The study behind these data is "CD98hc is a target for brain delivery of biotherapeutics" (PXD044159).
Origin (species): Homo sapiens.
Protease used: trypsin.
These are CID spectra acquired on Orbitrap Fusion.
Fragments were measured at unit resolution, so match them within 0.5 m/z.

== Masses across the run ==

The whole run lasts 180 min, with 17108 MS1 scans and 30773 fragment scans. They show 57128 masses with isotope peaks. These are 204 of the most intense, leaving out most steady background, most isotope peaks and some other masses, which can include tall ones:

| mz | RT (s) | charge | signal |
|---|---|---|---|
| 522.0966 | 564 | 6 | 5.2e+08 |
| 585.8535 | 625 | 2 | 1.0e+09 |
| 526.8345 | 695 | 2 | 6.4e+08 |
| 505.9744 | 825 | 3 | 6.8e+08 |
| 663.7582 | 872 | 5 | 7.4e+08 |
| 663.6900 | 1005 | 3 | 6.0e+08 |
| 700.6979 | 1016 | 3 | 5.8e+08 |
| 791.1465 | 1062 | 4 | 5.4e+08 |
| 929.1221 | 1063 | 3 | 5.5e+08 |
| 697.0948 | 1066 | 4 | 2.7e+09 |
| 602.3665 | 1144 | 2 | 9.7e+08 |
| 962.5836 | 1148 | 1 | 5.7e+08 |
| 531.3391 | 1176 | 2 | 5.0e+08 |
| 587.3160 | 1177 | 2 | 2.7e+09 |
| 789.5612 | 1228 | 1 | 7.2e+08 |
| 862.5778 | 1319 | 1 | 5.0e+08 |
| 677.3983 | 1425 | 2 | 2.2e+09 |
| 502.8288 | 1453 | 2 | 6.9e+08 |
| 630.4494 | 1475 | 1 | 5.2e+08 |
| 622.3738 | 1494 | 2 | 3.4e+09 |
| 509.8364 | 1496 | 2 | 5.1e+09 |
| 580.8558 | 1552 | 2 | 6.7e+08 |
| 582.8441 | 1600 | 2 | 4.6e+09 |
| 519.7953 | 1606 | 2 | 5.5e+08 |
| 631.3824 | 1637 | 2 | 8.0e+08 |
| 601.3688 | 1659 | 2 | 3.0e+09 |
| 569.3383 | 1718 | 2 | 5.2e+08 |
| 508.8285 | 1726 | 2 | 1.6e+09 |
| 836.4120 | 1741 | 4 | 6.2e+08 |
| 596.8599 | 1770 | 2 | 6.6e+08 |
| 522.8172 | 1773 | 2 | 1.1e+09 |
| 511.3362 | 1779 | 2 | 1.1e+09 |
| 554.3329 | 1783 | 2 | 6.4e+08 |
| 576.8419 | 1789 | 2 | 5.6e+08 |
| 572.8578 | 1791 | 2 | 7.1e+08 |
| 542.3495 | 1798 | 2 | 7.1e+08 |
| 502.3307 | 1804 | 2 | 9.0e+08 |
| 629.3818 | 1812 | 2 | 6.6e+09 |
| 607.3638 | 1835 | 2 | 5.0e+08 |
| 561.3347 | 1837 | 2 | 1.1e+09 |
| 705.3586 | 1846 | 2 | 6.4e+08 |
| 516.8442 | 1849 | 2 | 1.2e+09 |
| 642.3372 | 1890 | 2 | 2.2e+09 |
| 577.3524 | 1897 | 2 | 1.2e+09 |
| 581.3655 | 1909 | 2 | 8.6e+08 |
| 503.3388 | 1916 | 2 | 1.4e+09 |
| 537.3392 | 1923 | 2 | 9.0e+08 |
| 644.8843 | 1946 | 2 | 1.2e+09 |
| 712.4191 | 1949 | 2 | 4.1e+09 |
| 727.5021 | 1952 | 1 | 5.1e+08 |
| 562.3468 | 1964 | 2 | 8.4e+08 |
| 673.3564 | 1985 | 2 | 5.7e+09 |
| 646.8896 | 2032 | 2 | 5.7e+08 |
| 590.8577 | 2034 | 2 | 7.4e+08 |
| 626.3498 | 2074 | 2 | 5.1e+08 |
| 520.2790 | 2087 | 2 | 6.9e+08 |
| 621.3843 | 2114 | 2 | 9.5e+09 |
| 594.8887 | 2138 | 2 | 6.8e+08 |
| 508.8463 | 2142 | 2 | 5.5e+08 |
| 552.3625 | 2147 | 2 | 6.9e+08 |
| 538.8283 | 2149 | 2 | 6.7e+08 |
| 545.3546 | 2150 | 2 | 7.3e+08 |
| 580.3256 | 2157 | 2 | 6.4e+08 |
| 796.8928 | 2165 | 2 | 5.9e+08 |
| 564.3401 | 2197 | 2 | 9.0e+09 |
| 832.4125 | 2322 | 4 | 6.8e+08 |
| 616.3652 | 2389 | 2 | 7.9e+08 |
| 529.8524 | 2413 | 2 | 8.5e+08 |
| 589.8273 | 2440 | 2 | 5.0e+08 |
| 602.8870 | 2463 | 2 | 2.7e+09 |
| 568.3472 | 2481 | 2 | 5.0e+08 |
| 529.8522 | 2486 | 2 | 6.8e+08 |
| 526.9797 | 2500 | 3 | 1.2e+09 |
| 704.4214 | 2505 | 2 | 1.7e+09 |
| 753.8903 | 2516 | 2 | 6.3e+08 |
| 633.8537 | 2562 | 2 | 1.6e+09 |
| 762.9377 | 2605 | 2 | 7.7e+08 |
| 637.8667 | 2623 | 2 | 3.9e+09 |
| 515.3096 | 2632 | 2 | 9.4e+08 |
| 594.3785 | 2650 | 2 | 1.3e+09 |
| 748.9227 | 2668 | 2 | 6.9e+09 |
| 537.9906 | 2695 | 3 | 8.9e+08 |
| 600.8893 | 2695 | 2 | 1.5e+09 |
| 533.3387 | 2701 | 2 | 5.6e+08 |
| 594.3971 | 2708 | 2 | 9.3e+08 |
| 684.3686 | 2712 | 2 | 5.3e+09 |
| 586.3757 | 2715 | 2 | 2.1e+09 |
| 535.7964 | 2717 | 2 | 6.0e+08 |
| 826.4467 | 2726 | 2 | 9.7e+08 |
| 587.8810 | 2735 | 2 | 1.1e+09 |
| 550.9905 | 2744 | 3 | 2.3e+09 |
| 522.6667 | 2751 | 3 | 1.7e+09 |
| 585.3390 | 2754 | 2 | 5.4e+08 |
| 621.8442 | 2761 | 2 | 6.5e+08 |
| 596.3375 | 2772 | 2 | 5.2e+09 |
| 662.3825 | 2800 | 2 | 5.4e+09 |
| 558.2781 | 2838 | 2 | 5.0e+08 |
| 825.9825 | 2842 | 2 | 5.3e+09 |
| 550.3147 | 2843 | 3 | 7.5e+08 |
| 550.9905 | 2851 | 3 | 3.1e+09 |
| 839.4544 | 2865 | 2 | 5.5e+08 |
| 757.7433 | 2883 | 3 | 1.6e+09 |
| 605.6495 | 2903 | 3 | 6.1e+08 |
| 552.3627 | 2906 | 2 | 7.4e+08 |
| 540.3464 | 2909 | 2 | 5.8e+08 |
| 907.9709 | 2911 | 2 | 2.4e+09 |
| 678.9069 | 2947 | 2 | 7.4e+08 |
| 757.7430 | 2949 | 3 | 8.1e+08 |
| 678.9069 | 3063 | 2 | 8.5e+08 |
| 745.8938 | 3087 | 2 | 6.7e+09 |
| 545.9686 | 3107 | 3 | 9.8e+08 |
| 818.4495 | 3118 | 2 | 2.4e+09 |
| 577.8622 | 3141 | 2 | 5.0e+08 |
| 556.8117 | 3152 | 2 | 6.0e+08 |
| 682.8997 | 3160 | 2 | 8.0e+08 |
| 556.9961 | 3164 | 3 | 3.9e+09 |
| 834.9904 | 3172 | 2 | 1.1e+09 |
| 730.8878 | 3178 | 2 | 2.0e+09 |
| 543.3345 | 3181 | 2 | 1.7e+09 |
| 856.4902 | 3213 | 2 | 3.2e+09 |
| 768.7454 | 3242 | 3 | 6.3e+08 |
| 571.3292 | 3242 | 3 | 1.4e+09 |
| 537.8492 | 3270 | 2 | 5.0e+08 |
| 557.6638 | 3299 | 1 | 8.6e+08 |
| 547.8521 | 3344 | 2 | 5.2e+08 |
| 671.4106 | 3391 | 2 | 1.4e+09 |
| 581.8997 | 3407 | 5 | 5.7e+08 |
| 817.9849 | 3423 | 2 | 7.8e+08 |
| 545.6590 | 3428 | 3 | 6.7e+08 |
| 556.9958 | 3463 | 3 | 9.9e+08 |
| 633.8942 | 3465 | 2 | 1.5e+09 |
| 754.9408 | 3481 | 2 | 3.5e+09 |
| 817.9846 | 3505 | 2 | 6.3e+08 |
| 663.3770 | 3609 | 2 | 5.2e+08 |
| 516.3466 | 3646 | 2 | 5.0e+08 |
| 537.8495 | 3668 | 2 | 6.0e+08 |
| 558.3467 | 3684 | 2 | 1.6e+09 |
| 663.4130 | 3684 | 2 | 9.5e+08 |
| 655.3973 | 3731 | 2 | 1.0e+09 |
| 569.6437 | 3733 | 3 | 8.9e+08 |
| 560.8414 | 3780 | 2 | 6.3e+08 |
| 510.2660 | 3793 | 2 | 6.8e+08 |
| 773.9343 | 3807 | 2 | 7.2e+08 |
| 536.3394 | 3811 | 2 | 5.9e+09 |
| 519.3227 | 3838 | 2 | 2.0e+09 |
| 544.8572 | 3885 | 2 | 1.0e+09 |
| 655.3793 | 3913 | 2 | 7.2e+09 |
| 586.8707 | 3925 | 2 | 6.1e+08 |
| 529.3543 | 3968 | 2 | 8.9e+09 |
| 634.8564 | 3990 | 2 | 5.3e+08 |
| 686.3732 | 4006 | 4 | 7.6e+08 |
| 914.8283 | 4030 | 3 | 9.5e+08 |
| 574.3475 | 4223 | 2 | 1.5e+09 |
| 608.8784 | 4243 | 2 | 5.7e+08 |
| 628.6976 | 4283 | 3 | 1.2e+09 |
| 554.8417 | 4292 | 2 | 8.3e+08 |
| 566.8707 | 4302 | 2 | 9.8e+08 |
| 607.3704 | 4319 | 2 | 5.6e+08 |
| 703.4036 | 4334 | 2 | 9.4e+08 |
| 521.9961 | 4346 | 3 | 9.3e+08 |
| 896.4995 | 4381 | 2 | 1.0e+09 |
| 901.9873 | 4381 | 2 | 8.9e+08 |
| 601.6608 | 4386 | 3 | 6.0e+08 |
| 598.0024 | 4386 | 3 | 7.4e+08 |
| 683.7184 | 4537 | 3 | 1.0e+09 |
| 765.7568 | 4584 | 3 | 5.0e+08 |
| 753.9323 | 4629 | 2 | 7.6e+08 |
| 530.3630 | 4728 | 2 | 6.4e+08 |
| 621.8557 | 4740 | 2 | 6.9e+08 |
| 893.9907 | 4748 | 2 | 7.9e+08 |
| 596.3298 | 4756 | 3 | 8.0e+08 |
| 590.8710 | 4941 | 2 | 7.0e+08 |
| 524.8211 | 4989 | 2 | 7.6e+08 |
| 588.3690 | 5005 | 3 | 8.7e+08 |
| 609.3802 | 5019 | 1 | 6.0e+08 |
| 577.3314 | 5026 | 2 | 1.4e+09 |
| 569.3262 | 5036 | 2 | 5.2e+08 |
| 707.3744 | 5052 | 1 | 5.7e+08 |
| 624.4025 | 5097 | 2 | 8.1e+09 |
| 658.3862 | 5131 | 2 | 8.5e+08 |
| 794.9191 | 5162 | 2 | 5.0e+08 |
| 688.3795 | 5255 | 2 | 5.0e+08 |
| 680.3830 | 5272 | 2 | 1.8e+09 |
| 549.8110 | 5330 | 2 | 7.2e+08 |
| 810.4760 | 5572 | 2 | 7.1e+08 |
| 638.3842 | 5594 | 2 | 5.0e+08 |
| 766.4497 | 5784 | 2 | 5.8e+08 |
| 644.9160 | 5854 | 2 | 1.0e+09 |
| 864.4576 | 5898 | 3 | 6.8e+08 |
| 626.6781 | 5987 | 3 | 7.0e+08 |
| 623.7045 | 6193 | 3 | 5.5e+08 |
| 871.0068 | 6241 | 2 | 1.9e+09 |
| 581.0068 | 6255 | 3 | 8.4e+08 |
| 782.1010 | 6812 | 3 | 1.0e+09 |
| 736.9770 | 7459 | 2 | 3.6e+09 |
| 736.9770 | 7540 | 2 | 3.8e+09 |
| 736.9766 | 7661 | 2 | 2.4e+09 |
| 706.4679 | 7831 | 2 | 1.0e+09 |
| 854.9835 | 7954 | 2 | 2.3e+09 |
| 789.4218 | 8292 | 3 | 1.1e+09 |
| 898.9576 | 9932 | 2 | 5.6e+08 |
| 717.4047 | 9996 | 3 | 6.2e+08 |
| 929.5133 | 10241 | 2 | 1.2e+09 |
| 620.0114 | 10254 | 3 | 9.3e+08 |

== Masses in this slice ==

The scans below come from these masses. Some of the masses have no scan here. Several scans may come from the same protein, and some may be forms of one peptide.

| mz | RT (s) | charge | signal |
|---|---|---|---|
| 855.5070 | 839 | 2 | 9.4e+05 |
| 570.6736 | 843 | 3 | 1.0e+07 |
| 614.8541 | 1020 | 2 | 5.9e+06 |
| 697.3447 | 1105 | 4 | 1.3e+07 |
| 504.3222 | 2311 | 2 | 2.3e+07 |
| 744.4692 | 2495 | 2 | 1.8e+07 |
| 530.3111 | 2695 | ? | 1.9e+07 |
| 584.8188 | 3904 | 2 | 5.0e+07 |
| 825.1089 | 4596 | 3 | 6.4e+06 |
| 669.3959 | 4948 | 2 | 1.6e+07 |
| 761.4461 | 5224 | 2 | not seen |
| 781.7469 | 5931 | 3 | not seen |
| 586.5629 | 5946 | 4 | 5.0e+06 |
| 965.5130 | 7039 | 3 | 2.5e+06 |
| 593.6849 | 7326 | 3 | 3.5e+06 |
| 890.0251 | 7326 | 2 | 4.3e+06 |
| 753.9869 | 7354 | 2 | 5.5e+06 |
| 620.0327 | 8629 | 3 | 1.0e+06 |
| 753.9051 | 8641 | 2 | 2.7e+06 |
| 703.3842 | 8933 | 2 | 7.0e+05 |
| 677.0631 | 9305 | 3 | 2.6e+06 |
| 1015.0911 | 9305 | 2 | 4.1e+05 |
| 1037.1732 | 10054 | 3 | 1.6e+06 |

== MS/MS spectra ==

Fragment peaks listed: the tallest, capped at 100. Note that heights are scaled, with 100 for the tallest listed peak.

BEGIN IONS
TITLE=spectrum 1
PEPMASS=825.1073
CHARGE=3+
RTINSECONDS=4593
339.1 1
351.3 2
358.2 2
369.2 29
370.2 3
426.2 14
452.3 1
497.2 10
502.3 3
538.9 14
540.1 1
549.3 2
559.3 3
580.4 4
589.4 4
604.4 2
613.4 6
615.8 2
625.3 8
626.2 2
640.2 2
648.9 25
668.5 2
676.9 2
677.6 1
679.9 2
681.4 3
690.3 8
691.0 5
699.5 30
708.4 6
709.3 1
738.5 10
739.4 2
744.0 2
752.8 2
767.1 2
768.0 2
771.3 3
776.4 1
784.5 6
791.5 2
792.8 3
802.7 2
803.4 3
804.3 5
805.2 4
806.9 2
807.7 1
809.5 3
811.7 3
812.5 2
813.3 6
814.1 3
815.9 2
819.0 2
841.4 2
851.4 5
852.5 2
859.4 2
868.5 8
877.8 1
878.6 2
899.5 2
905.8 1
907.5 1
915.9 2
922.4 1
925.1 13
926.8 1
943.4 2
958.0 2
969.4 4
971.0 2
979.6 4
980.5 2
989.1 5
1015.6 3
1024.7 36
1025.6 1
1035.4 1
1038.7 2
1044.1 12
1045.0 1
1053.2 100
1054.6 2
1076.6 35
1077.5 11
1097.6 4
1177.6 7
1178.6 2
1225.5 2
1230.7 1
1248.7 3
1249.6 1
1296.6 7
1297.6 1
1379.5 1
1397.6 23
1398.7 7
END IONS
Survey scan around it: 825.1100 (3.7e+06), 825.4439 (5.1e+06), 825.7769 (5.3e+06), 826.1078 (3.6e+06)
Proposed sequence: (tmt)-GAGSGPGAGQQQATPGALLQAGPPR
Chance of being right: 0.99
Fragment matches: 1053.2 = b22²⁺, 1024.7 = b21²⁺, 1076.6 = y11, 699.5 = b14²⁺, 369.2 = y3, 648.9 = b13²⁺, 1397.6 = b14, 538.9 = y11²⁺, 426.2 = y4, 925.1 = b19²⁺, 1044.1 = b22-H2O²⁺, 1077.5 = y11 isotope, 738.5 = y7, 497.2 = y5, 625.3 = y6, 868.5 = b18²⁺, 690.3 = b14-H2O²⁺, 1398.7 = b14 isotope, 1296.6 = b13, 1177.6 = y12, 613.4 = b12²⁺, 784.5 = b8, 989.1 = b20²⁺, 851.4 = y8, 969.4 = b10, 979.6 = y10, 1097.6 = b11, 589.4 = y12²⁺, 1015.6 = b21-H2O²⁺, 559.3 = b5, 1248.7 = y13, 502.3 = b4, 370.2 = y3 isotope, 841.4 = b9, 739.4 = y7 isotope, 1225.5 = b12, 351.3 = y3-H2O, 980.5 = y10 isotope, 1178.6 = y12 isotope, 852.5 = y8 isotope, 626.2 = y6 isotope, 1297.6 = b13 isotope, 1249.6 = y13 isotope

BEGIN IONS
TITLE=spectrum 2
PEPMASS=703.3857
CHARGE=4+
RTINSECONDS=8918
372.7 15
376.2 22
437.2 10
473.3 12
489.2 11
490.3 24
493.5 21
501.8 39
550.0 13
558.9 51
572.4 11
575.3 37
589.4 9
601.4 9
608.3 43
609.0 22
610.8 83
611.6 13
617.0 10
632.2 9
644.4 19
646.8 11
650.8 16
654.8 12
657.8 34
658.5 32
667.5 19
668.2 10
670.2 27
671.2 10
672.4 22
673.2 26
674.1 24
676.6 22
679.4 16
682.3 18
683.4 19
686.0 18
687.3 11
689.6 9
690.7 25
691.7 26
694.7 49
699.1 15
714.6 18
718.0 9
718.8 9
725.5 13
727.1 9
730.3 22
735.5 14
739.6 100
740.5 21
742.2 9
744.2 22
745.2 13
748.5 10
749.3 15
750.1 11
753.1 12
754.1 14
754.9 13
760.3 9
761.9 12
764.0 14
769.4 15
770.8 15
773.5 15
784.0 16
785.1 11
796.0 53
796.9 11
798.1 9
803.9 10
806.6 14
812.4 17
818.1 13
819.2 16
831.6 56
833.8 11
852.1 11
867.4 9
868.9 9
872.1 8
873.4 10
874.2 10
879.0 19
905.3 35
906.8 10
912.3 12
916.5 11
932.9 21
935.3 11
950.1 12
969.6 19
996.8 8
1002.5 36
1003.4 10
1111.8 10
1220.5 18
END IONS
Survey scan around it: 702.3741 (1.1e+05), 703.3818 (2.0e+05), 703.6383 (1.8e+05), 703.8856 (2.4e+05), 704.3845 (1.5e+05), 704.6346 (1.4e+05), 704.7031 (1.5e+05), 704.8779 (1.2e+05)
Proposed sequence: unassigned

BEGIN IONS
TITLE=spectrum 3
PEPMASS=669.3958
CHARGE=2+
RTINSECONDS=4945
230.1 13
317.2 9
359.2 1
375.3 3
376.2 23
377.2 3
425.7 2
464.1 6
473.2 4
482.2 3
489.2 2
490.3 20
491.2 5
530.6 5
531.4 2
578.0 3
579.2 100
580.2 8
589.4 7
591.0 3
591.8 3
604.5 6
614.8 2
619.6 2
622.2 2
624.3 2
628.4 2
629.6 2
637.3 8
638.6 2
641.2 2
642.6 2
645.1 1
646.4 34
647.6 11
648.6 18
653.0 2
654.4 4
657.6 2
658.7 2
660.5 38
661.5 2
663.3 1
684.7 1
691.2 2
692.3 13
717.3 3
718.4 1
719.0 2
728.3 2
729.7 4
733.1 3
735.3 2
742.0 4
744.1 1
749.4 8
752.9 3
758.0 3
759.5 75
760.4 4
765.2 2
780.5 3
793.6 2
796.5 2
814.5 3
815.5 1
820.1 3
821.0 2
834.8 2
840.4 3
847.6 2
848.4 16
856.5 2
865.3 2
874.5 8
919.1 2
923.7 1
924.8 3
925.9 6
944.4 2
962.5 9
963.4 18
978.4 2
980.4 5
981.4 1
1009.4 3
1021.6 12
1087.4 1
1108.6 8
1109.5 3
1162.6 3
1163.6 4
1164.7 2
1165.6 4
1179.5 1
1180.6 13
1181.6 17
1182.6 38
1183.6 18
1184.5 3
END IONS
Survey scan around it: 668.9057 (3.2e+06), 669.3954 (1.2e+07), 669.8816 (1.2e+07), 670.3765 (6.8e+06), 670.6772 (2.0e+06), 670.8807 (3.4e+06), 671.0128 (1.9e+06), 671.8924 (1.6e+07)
Proposed sequence: (tmt)-SFDIGVNK(tmt)
Chance of being right: 0.99
Fragment matches: 579.2 = b3, 759.5 = y5, 660.5 = precursor-H2O²⁺, 646.4 = y4, 376.2 = y1, 490.3 = y2, 848.4 = b6, 692.3 = b4, 1021.6 = y7, 962.5 = b7, 317.2 = b1, 874.5 = y6, 580.2 = b3 isotope, 749.4 = b5, 589.4 = y3, 464.1 = b2, 491.2 = y2 isotope, 760.4 = y5 isotope, 377.2 = y1 isotope

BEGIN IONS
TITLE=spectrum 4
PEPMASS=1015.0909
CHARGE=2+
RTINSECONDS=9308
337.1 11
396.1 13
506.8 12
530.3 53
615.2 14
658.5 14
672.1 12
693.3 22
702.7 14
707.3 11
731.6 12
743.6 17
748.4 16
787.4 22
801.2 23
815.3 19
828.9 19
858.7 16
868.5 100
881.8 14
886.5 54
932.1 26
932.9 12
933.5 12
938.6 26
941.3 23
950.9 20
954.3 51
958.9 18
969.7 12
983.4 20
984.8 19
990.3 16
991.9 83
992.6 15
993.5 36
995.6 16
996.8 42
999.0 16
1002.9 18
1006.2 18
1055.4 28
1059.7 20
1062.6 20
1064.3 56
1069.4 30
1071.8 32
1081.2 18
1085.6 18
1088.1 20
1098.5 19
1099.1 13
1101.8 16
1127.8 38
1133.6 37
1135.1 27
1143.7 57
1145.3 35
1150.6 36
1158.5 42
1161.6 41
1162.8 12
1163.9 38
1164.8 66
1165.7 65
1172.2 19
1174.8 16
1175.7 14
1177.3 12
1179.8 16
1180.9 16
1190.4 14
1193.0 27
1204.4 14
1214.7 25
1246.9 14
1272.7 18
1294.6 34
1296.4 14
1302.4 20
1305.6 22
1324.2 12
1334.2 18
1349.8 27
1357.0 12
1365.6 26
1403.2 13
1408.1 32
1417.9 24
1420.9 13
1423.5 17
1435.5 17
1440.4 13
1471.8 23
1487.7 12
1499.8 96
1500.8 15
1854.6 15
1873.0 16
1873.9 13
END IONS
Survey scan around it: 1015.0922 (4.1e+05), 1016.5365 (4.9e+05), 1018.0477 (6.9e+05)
Proposed sequence: (tmt)-LEETLAQFPLQPGK(tmt)
Chance of being right: 0.90
Fragment matches: 868.5 = y6, 1499.8 = b11, 1143.7 = y8, 886.5 = b6, 530.3 = y3, 1161.6 = b8, 1214.7 = y9, 1471.8 = a11, 1006.2 = precursor-H2O²⁺, 1500.8 = b11 isotope, 658.5 = y4

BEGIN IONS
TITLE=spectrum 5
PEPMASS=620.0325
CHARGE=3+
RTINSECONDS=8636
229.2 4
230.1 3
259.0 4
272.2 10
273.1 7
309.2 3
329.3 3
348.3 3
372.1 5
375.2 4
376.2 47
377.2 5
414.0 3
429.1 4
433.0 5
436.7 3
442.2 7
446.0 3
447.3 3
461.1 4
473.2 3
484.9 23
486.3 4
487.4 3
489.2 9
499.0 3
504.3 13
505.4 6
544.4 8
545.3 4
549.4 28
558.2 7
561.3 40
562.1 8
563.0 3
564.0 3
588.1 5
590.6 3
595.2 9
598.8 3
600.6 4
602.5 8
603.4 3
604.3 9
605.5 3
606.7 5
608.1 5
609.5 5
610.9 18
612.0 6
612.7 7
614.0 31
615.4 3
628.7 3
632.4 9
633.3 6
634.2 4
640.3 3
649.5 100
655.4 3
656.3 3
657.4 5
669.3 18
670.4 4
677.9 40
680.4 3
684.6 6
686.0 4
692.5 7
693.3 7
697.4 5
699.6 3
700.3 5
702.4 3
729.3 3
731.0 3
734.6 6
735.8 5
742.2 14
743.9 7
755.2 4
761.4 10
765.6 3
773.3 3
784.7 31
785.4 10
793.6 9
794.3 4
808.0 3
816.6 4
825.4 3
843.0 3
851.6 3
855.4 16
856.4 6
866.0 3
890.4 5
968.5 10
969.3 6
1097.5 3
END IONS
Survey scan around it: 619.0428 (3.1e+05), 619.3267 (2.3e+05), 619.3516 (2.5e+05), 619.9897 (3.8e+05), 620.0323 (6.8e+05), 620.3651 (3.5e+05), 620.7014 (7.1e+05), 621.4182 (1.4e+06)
Proposed sequence: (tmt)-VIAGVWLEEAGQK(tmt)
Chance of being right: 0.99
Fragment matches: 649.5 = b10²⁺, 376.2 = y1, 677.9 = b11²⁺, 561.3 = y3, 549.4 = b8²⁺, 484.9 = b7²⁺, 669.3 = b5, 855.4 = b6, 742.2 = b12²⁺, 504.3 = y2, 968.5 = b7, 761.4 = y5, 595.2 = y8²⁺, 632.4 = y4, 544.4 = y3-NH3, 562.1 = y3 isotope, 442.2 = b2, 856.4 = b6 isotope, 505.4 = y2 isotope, 377.2 = y1 isotope, 890.4 = y6, 670.4 = b5 isotope, 486.3 = y2-H2O, 1097.5 = b8

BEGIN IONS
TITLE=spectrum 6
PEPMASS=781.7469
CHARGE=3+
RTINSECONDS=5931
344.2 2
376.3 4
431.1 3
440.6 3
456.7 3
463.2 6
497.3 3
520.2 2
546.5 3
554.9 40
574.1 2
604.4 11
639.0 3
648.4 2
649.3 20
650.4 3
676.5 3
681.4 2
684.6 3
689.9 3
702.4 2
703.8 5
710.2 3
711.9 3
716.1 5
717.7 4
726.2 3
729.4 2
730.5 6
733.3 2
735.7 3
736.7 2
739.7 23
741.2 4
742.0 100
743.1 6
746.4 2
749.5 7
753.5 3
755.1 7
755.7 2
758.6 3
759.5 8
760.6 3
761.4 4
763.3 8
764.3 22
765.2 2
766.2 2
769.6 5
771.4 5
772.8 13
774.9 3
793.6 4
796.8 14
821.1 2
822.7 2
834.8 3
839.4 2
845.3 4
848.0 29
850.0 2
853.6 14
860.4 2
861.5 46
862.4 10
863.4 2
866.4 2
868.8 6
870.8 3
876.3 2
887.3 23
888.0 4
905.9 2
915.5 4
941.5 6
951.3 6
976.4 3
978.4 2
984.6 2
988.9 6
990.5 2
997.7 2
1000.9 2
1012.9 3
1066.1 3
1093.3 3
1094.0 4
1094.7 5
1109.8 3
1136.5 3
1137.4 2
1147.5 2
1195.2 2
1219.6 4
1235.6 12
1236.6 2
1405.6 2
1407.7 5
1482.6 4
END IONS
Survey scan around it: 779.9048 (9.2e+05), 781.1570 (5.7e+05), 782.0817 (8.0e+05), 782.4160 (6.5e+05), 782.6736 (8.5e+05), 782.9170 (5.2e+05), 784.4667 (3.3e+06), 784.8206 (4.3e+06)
Proposed sequence: (tmt)-LRPHFLDVC(cam)DPDWSK(tmt)
Chance of being right: 0.99
Fragment matches: 742.0 = b10²⁺, 861.5 = y5, 554.9 = b7²⁺, 848.0 = b12²⁺, 764.3 = y4, 649.3 = y3, 796.8 = y11-H2O²⁺, 1235.6 = y8, 604.4 = b8²⁺, 463.2 = y2, 376.3 = y1, 1482.6 = b10, 1136.5 = y7, 650.4 = y3 isotope, 976.4 = y6, 1000.9 = y14²⁺, 765.2 = y4 isotope, 746.4 = y4-H2O, 1137.4 = y7 isotope, 1236.6 = y8 isotope

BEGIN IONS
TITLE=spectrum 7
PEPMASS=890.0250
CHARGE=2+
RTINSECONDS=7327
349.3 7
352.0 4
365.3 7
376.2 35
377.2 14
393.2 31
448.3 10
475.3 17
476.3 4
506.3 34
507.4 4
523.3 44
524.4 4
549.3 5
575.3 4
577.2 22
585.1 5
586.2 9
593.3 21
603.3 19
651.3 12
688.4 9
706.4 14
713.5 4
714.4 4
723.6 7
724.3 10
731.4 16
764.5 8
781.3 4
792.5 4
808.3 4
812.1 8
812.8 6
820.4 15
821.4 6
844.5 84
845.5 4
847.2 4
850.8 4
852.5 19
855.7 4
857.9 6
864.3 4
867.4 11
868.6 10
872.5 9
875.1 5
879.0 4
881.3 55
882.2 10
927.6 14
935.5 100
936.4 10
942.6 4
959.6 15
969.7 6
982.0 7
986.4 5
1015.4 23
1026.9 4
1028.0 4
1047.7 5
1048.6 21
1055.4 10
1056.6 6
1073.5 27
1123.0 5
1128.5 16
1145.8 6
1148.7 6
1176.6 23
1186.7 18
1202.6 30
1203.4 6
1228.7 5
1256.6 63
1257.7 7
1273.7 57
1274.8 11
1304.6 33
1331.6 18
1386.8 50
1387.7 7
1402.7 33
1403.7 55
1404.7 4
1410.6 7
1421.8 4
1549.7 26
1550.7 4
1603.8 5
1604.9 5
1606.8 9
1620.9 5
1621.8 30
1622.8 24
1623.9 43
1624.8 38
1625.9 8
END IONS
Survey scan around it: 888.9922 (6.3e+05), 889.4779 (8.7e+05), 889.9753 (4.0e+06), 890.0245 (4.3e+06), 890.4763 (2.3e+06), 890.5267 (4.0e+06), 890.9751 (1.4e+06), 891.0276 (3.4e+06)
Proposed sequence: (tmt)-YISLNDLQQVK(tmt)
Chance of being right: 0.99
Fragment matches: 935.5 = b6, 844.5 = y5, 1273.7 = y9, 1403.7 = b10, 881.3 = precursor-H2O²⁺, 1386.8 = y10, 376.2 = y1, 506.3 = b2, 1304.6 = b9, 393.2 = b1, 1073.5 = y7, 1176.6 = b8, 593.3 = b3, 1048.6 = b7, 603.3 = y3, 1186.7 = y8, 475.3 = y2, 731.4 = y4, 959.6 = y6, 820.4 = b5, 706.4 = b4, 1274.8 = y9 isotope, 936.4 = b6 isotope, 688.4 = b4-H2O, 1387.7 = y10 isotope, 365.3 = a1, 821.4 = b5 isotope, 1148.7 = a8, 942.6 = y6-NH3, 714.4 = y4-NH3, 713.5 = y4-H2O, 1404.7 = b10 isotope, 845.5 = y5 isotope, 507.4 = b2 isotope, 575.3 = b3-H2O, 476.3 = y2 isotope, 792.5 = a5

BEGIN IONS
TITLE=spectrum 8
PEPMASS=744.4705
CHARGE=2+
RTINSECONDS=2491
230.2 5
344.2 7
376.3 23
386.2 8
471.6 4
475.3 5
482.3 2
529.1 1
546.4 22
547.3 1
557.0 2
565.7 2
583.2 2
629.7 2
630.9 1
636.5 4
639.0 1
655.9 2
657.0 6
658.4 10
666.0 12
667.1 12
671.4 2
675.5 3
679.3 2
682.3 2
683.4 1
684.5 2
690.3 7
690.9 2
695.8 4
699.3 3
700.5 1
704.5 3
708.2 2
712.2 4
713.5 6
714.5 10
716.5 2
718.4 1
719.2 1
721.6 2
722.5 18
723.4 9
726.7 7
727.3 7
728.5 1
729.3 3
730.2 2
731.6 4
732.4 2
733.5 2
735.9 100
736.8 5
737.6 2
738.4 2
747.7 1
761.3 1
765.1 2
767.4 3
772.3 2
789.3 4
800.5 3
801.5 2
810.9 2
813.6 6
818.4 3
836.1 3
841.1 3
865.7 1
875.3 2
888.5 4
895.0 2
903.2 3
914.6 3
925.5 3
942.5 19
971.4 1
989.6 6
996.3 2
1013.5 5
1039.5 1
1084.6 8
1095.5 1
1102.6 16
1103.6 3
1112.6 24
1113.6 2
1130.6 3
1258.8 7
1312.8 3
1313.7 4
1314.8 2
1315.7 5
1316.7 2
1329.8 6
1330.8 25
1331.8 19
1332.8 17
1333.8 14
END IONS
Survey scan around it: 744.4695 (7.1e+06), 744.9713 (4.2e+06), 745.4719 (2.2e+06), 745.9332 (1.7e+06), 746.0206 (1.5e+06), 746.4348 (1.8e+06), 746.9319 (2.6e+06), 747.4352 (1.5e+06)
Proposed sequence: (tmt)-RLTVNEAVK(tmt)
Chance of being right: 0.99
Fragment matches: 735.9 = precursor-H2O²⁺, 1112.6 = b8, 376.3 = y1, 546.4 = y3, 942.5 = b6, 1102.6 = y8, 658.4 = y4-NH3, 1084.6 = y8-H2O or a8, 386.2 = b1, 989.6 = y7, 813.6 = b5, 475.3 = y2, 1013.5 = b7, 789.3 = y5, 888.5 = y6, 675.5 = y4, 925.5 = b6-NH3, 699.3 = b4, 1103.6 = y8 isotope, 1113.6 = b8 isotope, 547.3 = y3 isotope, 700.5 = b4 isotope

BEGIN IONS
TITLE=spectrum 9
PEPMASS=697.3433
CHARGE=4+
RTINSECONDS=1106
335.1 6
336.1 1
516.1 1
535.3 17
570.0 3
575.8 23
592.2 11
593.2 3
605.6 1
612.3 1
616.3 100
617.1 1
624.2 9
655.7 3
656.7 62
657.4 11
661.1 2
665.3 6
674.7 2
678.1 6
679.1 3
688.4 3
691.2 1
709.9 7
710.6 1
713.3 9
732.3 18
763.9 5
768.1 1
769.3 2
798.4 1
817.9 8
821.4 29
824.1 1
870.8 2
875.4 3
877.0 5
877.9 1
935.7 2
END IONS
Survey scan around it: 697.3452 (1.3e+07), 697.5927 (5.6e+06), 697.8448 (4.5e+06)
Proposed sequence: no peptide assigned

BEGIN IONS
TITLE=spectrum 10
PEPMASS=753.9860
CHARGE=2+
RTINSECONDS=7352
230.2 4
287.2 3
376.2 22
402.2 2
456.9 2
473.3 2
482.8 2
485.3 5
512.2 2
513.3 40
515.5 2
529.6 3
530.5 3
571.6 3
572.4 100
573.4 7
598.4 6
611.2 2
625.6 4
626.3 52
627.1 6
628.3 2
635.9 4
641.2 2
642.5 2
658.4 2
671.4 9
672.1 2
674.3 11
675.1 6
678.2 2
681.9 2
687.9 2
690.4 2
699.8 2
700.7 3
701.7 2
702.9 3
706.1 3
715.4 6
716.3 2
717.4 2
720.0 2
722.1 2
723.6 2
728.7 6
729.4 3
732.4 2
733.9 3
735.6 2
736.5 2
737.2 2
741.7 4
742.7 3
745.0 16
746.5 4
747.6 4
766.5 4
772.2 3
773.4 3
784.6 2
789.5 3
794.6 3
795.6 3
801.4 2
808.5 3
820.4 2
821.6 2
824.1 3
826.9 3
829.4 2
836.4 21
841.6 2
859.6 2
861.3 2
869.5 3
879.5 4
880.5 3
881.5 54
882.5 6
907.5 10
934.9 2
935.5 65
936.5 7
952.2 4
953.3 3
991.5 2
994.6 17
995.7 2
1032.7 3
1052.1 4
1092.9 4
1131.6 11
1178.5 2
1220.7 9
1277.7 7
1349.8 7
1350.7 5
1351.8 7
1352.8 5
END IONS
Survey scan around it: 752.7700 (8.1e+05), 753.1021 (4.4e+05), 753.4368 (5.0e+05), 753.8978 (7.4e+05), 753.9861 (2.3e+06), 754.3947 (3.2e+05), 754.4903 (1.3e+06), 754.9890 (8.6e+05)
Proposed sequence: (tmt)-GPELPLVPVK(tmt)
Chance of being right: 0.99
Fragment matches: 572.4 = y3, 935.5 = b7, 881.5 = y6, 626.3 = b4, 513.3 = b3, 376.2 = y1, 836.4 = b6, 994.6 = y7, 745.0 = precursor-H2O²⁺, 1131.6 = b9, 907.5 = a7, 671.4 = y4, 1220.7 = y9, 936.5 = b7 isotope, 573.4 = y3 isotope, 882.5 = y6 isotope, 598.4 = a4, 485.3 = a3, 766.5 = y5-H2O, 287.2 = b1, 808.5 = a6, 1032.7 = b8, 995.7 = y7 isotope, 784.6 = y5

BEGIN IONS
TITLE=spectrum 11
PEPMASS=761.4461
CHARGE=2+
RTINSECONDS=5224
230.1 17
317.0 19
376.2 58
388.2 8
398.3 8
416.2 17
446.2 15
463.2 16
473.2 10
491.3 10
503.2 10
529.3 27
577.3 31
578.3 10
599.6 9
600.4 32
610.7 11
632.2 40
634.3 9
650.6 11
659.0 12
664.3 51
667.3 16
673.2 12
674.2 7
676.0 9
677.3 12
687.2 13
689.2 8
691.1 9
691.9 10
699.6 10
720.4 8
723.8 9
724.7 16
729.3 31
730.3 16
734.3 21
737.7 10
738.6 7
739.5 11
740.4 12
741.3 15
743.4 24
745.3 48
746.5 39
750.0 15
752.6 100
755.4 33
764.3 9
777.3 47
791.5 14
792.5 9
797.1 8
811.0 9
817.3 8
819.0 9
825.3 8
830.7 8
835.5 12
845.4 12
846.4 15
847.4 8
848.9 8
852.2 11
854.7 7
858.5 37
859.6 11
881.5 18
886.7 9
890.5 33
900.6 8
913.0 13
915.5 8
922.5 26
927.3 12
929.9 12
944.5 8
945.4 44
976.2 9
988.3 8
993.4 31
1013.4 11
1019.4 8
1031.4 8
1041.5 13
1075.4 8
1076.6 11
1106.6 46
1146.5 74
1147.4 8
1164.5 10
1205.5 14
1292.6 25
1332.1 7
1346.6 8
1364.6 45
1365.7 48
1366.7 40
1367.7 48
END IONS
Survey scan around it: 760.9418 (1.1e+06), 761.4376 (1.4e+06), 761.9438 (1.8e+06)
Proposed sequence: (tmt)-SVSELLSNSK(tmt)
Chance of being right: 0.99
Fragment matches: 752.6 = precursor-H2O²⁺, 1146.5 = b9, 376.2 = y1, 664.3 = y4, 745.3 = b5, 777.3 = y5, 1106.6 = y8, 945.4 = b7, 632.2 = b4, 858.5 = b6, 890.5 = y6, 577.3 = y3, 317.0 = b1, 416.2 = b2, 463.2 = y2, 446.2 = y2-NH3 or y6²⁺, 1205.5 = y9, 1041.5 = b8-H2O, 859.6 = b6 isotope, 503.2 = b3, 578.3 = y3 isotope, 1019.4 = y7, 388.2 = a2, 398.3 = b2-H2O, 1147.4 = b9 isotope

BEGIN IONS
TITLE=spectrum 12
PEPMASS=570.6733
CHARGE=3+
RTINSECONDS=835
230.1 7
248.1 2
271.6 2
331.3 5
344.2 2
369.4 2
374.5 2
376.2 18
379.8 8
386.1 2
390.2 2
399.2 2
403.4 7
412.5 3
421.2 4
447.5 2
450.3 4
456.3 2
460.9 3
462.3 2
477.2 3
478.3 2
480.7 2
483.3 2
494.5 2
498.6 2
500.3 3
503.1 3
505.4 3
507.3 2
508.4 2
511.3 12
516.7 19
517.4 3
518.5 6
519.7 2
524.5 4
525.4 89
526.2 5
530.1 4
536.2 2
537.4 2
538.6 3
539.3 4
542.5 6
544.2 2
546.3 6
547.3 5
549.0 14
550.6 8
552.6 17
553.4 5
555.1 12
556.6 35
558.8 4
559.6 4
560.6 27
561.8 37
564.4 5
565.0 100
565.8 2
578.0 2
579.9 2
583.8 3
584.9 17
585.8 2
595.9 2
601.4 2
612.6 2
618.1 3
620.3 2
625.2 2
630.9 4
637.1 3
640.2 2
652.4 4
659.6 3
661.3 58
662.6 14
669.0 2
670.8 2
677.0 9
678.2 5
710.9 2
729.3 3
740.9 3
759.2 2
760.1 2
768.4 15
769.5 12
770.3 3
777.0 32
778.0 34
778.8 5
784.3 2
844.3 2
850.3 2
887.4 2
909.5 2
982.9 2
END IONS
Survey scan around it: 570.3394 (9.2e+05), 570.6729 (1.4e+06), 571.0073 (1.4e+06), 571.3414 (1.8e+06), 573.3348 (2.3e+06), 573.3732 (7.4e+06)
Proposed sequence: (tmt)-RRPPSPEPSTK(tmt)
Chance of being right: 0.99
Fragment matches: 525.4 = b7²⁺, 661.3 = y4, 516.7 = b7-H2O²⁺ or b7-NH3²⁺, 376.2 = y1, 584.9 = y9²⁺, 542.5 = b2, 564.4 = y3, 477.2 = y2, 887.4 = y6

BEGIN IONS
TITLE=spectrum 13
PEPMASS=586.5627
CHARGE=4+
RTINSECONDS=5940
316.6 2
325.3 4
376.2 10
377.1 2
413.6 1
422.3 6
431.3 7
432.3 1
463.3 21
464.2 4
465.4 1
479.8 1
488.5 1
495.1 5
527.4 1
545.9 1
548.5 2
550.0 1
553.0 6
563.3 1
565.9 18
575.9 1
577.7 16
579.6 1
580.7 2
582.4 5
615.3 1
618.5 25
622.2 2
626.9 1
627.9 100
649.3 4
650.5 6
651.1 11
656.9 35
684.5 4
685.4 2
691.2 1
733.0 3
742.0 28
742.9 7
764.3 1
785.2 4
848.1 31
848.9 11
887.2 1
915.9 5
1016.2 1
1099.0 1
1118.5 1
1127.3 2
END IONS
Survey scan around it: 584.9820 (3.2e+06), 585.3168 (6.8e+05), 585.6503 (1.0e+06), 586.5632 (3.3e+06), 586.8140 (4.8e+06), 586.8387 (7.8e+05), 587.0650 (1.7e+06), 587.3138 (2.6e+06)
Same neutral mass as scan 6, in a different charge state and at about the same time. Shared peaks include scan 6's b10²⁺, b12²⁺, y1, y2 and y3.
Proposed sequence: (tmt)-LRPHFLDVC(cam)DPDWSK(tmt)
Chance of being right: 0.99
Fragment matches: 627.9 = b13³⁺, 656.9 = b14³⁺, 848.1 = b12²⁺, 742.0 = b10²⁺, 618.5 = y8²⁺, 463.3 = y2, 565.9 = b12³⁺, 577.7 = y12-NH3³⁺ or y12-H2O³⁺, 651.1 = b14-NH3³⁺ or b14-H2O³⁺, 376.2 = y1, 431.3 = y5²⁺, 495.1 = b10³⁺, 649.3 = y3, 325.3 = y3²⁺, 464.2 = y2 isotope, 684.5 = b9²⁺, 377.1 = y1 isotope

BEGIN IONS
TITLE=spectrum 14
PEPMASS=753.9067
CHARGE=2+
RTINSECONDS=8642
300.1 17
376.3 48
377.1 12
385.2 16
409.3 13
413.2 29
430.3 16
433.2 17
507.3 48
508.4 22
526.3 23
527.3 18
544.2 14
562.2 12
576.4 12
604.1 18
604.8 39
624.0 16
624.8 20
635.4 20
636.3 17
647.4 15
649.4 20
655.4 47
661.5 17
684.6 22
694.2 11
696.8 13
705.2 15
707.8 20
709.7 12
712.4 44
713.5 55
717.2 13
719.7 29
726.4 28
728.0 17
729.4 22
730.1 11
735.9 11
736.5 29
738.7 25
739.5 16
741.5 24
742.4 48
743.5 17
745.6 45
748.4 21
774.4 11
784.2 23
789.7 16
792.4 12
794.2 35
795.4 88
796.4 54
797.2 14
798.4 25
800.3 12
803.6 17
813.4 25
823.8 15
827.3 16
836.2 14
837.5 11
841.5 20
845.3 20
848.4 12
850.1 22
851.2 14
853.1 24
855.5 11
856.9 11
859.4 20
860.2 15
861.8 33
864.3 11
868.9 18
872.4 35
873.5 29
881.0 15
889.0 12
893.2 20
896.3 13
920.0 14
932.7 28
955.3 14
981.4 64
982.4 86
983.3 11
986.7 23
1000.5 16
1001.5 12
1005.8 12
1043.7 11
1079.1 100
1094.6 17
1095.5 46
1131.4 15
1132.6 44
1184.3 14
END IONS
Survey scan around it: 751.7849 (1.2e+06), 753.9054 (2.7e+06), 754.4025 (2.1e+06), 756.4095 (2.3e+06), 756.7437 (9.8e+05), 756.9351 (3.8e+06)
Proposed sequence: DALLLWC(cam)QMK(tmt)
Chance of being right: 0.99
Fragment matches: 795.4 = y4, 982.4 = b8-H2O, 981.4 = y5, 796.4 = y4 isotope, 376.3 = y1, 507.3 = y2, 712.4 = b6, 604.8 = y7²⁺, 872.4 = b7, 413.2 = b4, 526.3 = b5, 635.4 = y3, 1094.6 = y6, 300.1 = b3, 1000.5 = b8, 377.1 = y1 isotope, 1001.5 = b8 isotope, 983.3 = b8-H2O isotope

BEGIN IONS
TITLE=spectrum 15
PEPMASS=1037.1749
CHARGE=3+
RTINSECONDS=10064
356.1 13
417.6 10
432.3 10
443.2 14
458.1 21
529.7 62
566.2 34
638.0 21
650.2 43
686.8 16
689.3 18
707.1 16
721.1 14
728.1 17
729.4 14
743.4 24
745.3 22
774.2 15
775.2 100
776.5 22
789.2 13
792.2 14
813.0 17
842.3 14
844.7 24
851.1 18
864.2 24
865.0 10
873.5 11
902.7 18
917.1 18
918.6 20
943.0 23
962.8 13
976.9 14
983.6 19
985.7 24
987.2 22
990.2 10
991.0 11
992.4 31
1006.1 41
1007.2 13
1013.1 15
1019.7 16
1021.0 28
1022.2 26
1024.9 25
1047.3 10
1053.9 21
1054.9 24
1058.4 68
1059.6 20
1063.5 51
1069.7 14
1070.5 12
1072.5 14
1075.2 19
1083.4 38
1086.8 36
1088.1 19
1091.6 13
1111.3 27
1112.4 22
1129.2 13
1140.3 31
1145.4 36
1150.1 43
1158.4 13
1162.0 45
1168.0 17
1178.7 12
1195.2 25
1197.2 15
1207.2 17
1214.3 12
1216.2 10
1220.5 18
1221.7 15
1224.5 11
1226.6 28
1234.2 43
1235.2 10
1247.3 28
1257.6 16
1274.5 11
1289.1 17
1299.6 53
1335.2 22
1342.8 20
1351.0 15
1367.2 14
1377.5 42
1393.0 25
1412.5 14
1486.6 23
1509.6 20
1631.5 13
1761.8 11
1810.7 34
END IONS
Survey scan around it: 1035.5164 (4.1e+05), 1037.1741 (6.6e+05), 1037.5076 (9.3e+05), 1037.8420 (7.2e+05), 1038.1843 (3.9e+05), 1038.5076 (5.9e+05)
Proposed sequence: unassigned

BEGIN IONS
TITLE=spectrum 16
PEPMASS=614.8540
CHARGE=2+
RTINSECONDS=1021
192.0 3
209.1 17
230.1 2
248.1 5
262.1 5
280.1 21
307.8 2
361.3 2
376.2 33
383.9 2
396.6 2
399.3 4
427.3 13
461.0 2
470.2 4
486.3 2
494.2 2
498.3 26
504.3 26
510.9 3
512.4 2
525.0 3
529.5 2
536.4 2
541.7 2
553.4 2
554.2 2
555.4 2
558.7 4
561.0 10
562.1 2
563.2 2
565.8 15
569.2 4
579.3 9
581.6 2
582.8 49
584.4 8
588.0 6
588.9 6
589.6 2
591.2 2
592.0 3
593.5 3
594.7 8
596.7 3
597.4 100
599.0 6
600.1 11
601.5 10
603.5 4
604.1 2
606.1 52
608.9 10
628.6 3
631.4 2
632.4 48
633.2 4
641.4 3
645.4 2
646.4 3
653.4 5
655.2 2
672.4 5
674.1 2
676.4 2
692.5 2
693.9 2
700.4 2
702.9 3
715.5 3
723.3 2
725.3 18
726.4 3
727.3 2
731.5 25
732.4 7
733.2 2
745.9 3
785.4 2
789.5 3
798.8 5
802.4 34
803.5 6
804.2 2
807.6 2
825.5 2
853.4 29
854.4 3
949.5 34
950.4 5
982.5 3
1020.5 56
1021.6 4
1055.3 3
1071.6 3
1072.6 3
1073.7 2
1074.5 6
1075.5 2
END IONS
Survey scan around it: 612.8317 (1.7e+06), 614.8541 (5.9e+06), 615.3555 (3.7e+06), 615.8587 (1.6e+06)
Proposed sequence: AHAFAVQQK(tmt)
Chance of being right: 0.99
Fragment matches: 597.4 = b6, 1020.5 = y7, 606.1 = precursor-H2O²⁺, 632.4 = y3, 802.4 = y5, 949.5 = y6, 376.2 = y1, 853.4 = b8, 498.3 = b5, 504.3 = y2, 731.5 = y4, 280.1 = b3, 725.3 = b7, 209.1 = b2, 427.3 = b4, 579.3 = b6-H2O or y8²⁺, 732.4 = y4 isotope, 803.5 = y5 isotope, 950.4 = y6 isotope, 262.1 = b3-H2O, 633.2 = y3 isotope, 1021.6 = y7 isotope, 470.2 = a5, 726.4 = b7 isotope, 854.4 = b8 isotope, 785.4 = y5-NH3, 486.3 = y2-H2O

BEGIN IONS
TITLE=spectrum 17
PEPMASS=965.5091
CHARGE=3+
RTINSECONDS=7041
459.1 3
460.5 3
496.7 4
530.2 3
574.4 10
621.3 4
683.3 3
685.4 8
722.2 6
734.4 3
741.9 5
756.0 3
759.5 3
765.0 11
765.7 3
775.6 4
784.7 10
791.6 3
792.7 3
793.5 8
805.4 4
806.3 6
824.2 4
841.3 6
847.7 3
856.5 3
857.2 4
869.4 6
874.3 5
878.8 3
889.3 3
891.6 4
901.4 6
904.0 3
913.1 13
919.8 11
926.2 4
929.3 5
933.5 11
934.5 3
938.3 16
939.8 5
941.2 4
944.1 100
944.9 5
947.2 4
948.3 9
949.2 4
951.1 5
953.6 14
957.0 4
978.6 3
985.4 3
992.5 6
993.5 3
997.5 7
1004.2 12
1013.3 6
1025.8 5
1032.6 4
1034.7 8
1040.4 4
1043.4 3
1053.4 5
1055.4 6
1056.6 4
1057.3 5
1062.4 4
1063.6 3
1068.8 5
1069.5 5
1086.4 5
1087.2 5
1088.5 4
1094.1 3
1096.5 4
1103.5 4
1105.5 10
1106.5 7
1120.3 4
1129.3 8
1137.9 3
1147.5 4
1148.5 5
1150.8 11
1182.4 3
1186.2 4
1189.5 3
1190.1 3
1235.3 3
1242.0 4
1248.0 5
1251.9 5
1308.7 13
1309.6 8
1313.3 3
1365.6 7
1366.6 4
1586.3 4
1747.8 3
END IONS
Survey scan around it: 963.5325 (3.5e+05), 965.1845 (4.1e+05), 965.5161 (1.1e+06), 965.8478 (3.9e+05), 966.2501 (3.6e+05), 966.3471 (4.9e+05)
Proposed sequence: (tmt)-AVTGYRDPYTEQTISLFQAM(ox)K(tmt) at M+1
Chance of being right: 0.90
Fragment matches: 913.1 = b14²⁺, 1004.2 = b16-H2O²⁺, 1150.8 = b18²⁺, 869.4 = y5, 992.5 = b7, 741.9 = b11²⁺, 1069.5 = y7, 1186.2 = b19²⁺, 856.5 = b13²⁺, 993.5 = b7 isotope

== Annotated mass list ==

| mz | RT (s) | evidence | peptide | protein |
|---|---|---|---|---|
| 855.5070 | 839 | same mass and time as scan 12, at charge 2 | (tmt)-RRPPSPEPSTK(tmt) | SPTBN1 |
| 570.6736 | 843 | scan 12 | (tmt)-RRPPSPEPSTK(tmt) | SPTBN1 |
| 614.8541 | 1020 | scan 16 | AHAFAVQQK(tmt) | PLEC |
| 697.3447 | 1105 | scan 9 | not assigned | - |
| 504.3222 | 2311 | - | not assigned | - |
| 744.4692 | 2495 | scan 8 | (tmt)-RLTVNEAVK(tmt) | PLEC |
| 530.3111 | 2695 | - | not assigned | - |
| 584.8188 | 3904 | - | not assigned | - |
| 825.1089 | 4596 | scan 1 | (tmt)-GAGSGPGAGQQQATPGALLQAGPPR | SNRNP40 |
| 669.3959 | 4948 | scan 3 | (tmt)-SFDIGVNK(tmt) | ENPP6 |
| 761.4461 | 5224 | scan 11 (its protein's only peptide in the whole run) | (tmt)-SVSELLSNSK(tmt) | HACE1 (rests on one peptide) |
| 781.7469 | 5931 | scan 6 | (tmt)-LRPHFLDVC(cam)DPDWSK(tmt) | PLPP1 |
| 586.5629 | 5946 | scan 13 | (tmt)-LRPHFLDVC(cam)DPDWSK(tmt) | PLPP1 |
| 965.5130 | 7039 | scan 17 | (tmt)-AVTGYRDPYTEQTISLFQAM(ox)K(tmt) at M+1 | PLEC |
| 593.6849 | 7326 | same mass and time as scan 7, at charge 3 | (tmt)-YISLNDLQQVK(tmt) | ENPP6 |
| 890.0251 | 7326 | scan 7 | (tmt)-YISLNDLQQVK(tmt) | ENPP6 |
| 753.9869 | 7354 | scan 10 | (tmt)-GPELPLVPVK(tmt) | SNRNP40 |
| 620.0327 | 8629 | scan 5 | (tmt)-VIAGVWLEEAGQK(tmt) | PLEC |
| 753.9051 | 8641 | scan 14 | DALLLWC(cam)QMK(tmt) | SPTBN1 (or a close relative) |
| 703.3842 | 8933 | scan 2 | not assigned | - |
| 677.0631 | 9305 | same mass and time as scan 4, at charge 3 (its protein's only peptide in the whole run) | (tmt)-LEETLAQFPLQPGK(tmt) | TRAPPC9 (rests on one peptide) |
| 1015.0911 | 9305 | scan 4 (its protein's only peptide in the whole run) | (tmt)-LEETLAQFPLQPGK(tmt) | TRAPPC9 (rests on one peptide) |
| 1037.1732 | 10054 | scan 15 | not assigned | - |

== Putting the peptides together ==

- Scans 1 and 10: 2 peptides of U5 small nuclear ribonucleoprotein 40 kDa protein (SNRNP40, Q96DI7). These scans cover residues 9-18 and 27-51 of its 357 residues.
- Scans 3 and 7: 2 peptides of Glycerophosphocholine cholinephosphodiesterase ENPP6 (ENPP6, Q6UWR7). These scans cover residues 102-109 and 258-268 of its 440 residues.
- Scans 5, 8, 16 and 17: 4 peptides of Plectin (PLEC, Q15149). These scans cover residues 2190-2198, 2884-2892, 3162-3174 and 3904-3924 of its 4684 residues.
- Scans 12 and 14: 2 peptides of Spectrin beta chain, non-erythrocytic 1 (SPTBN1, Q01082). These scans cover residues 177-186 and 2098-2108 of its 2364 residues. 1 of the peptides could also come from a close relative.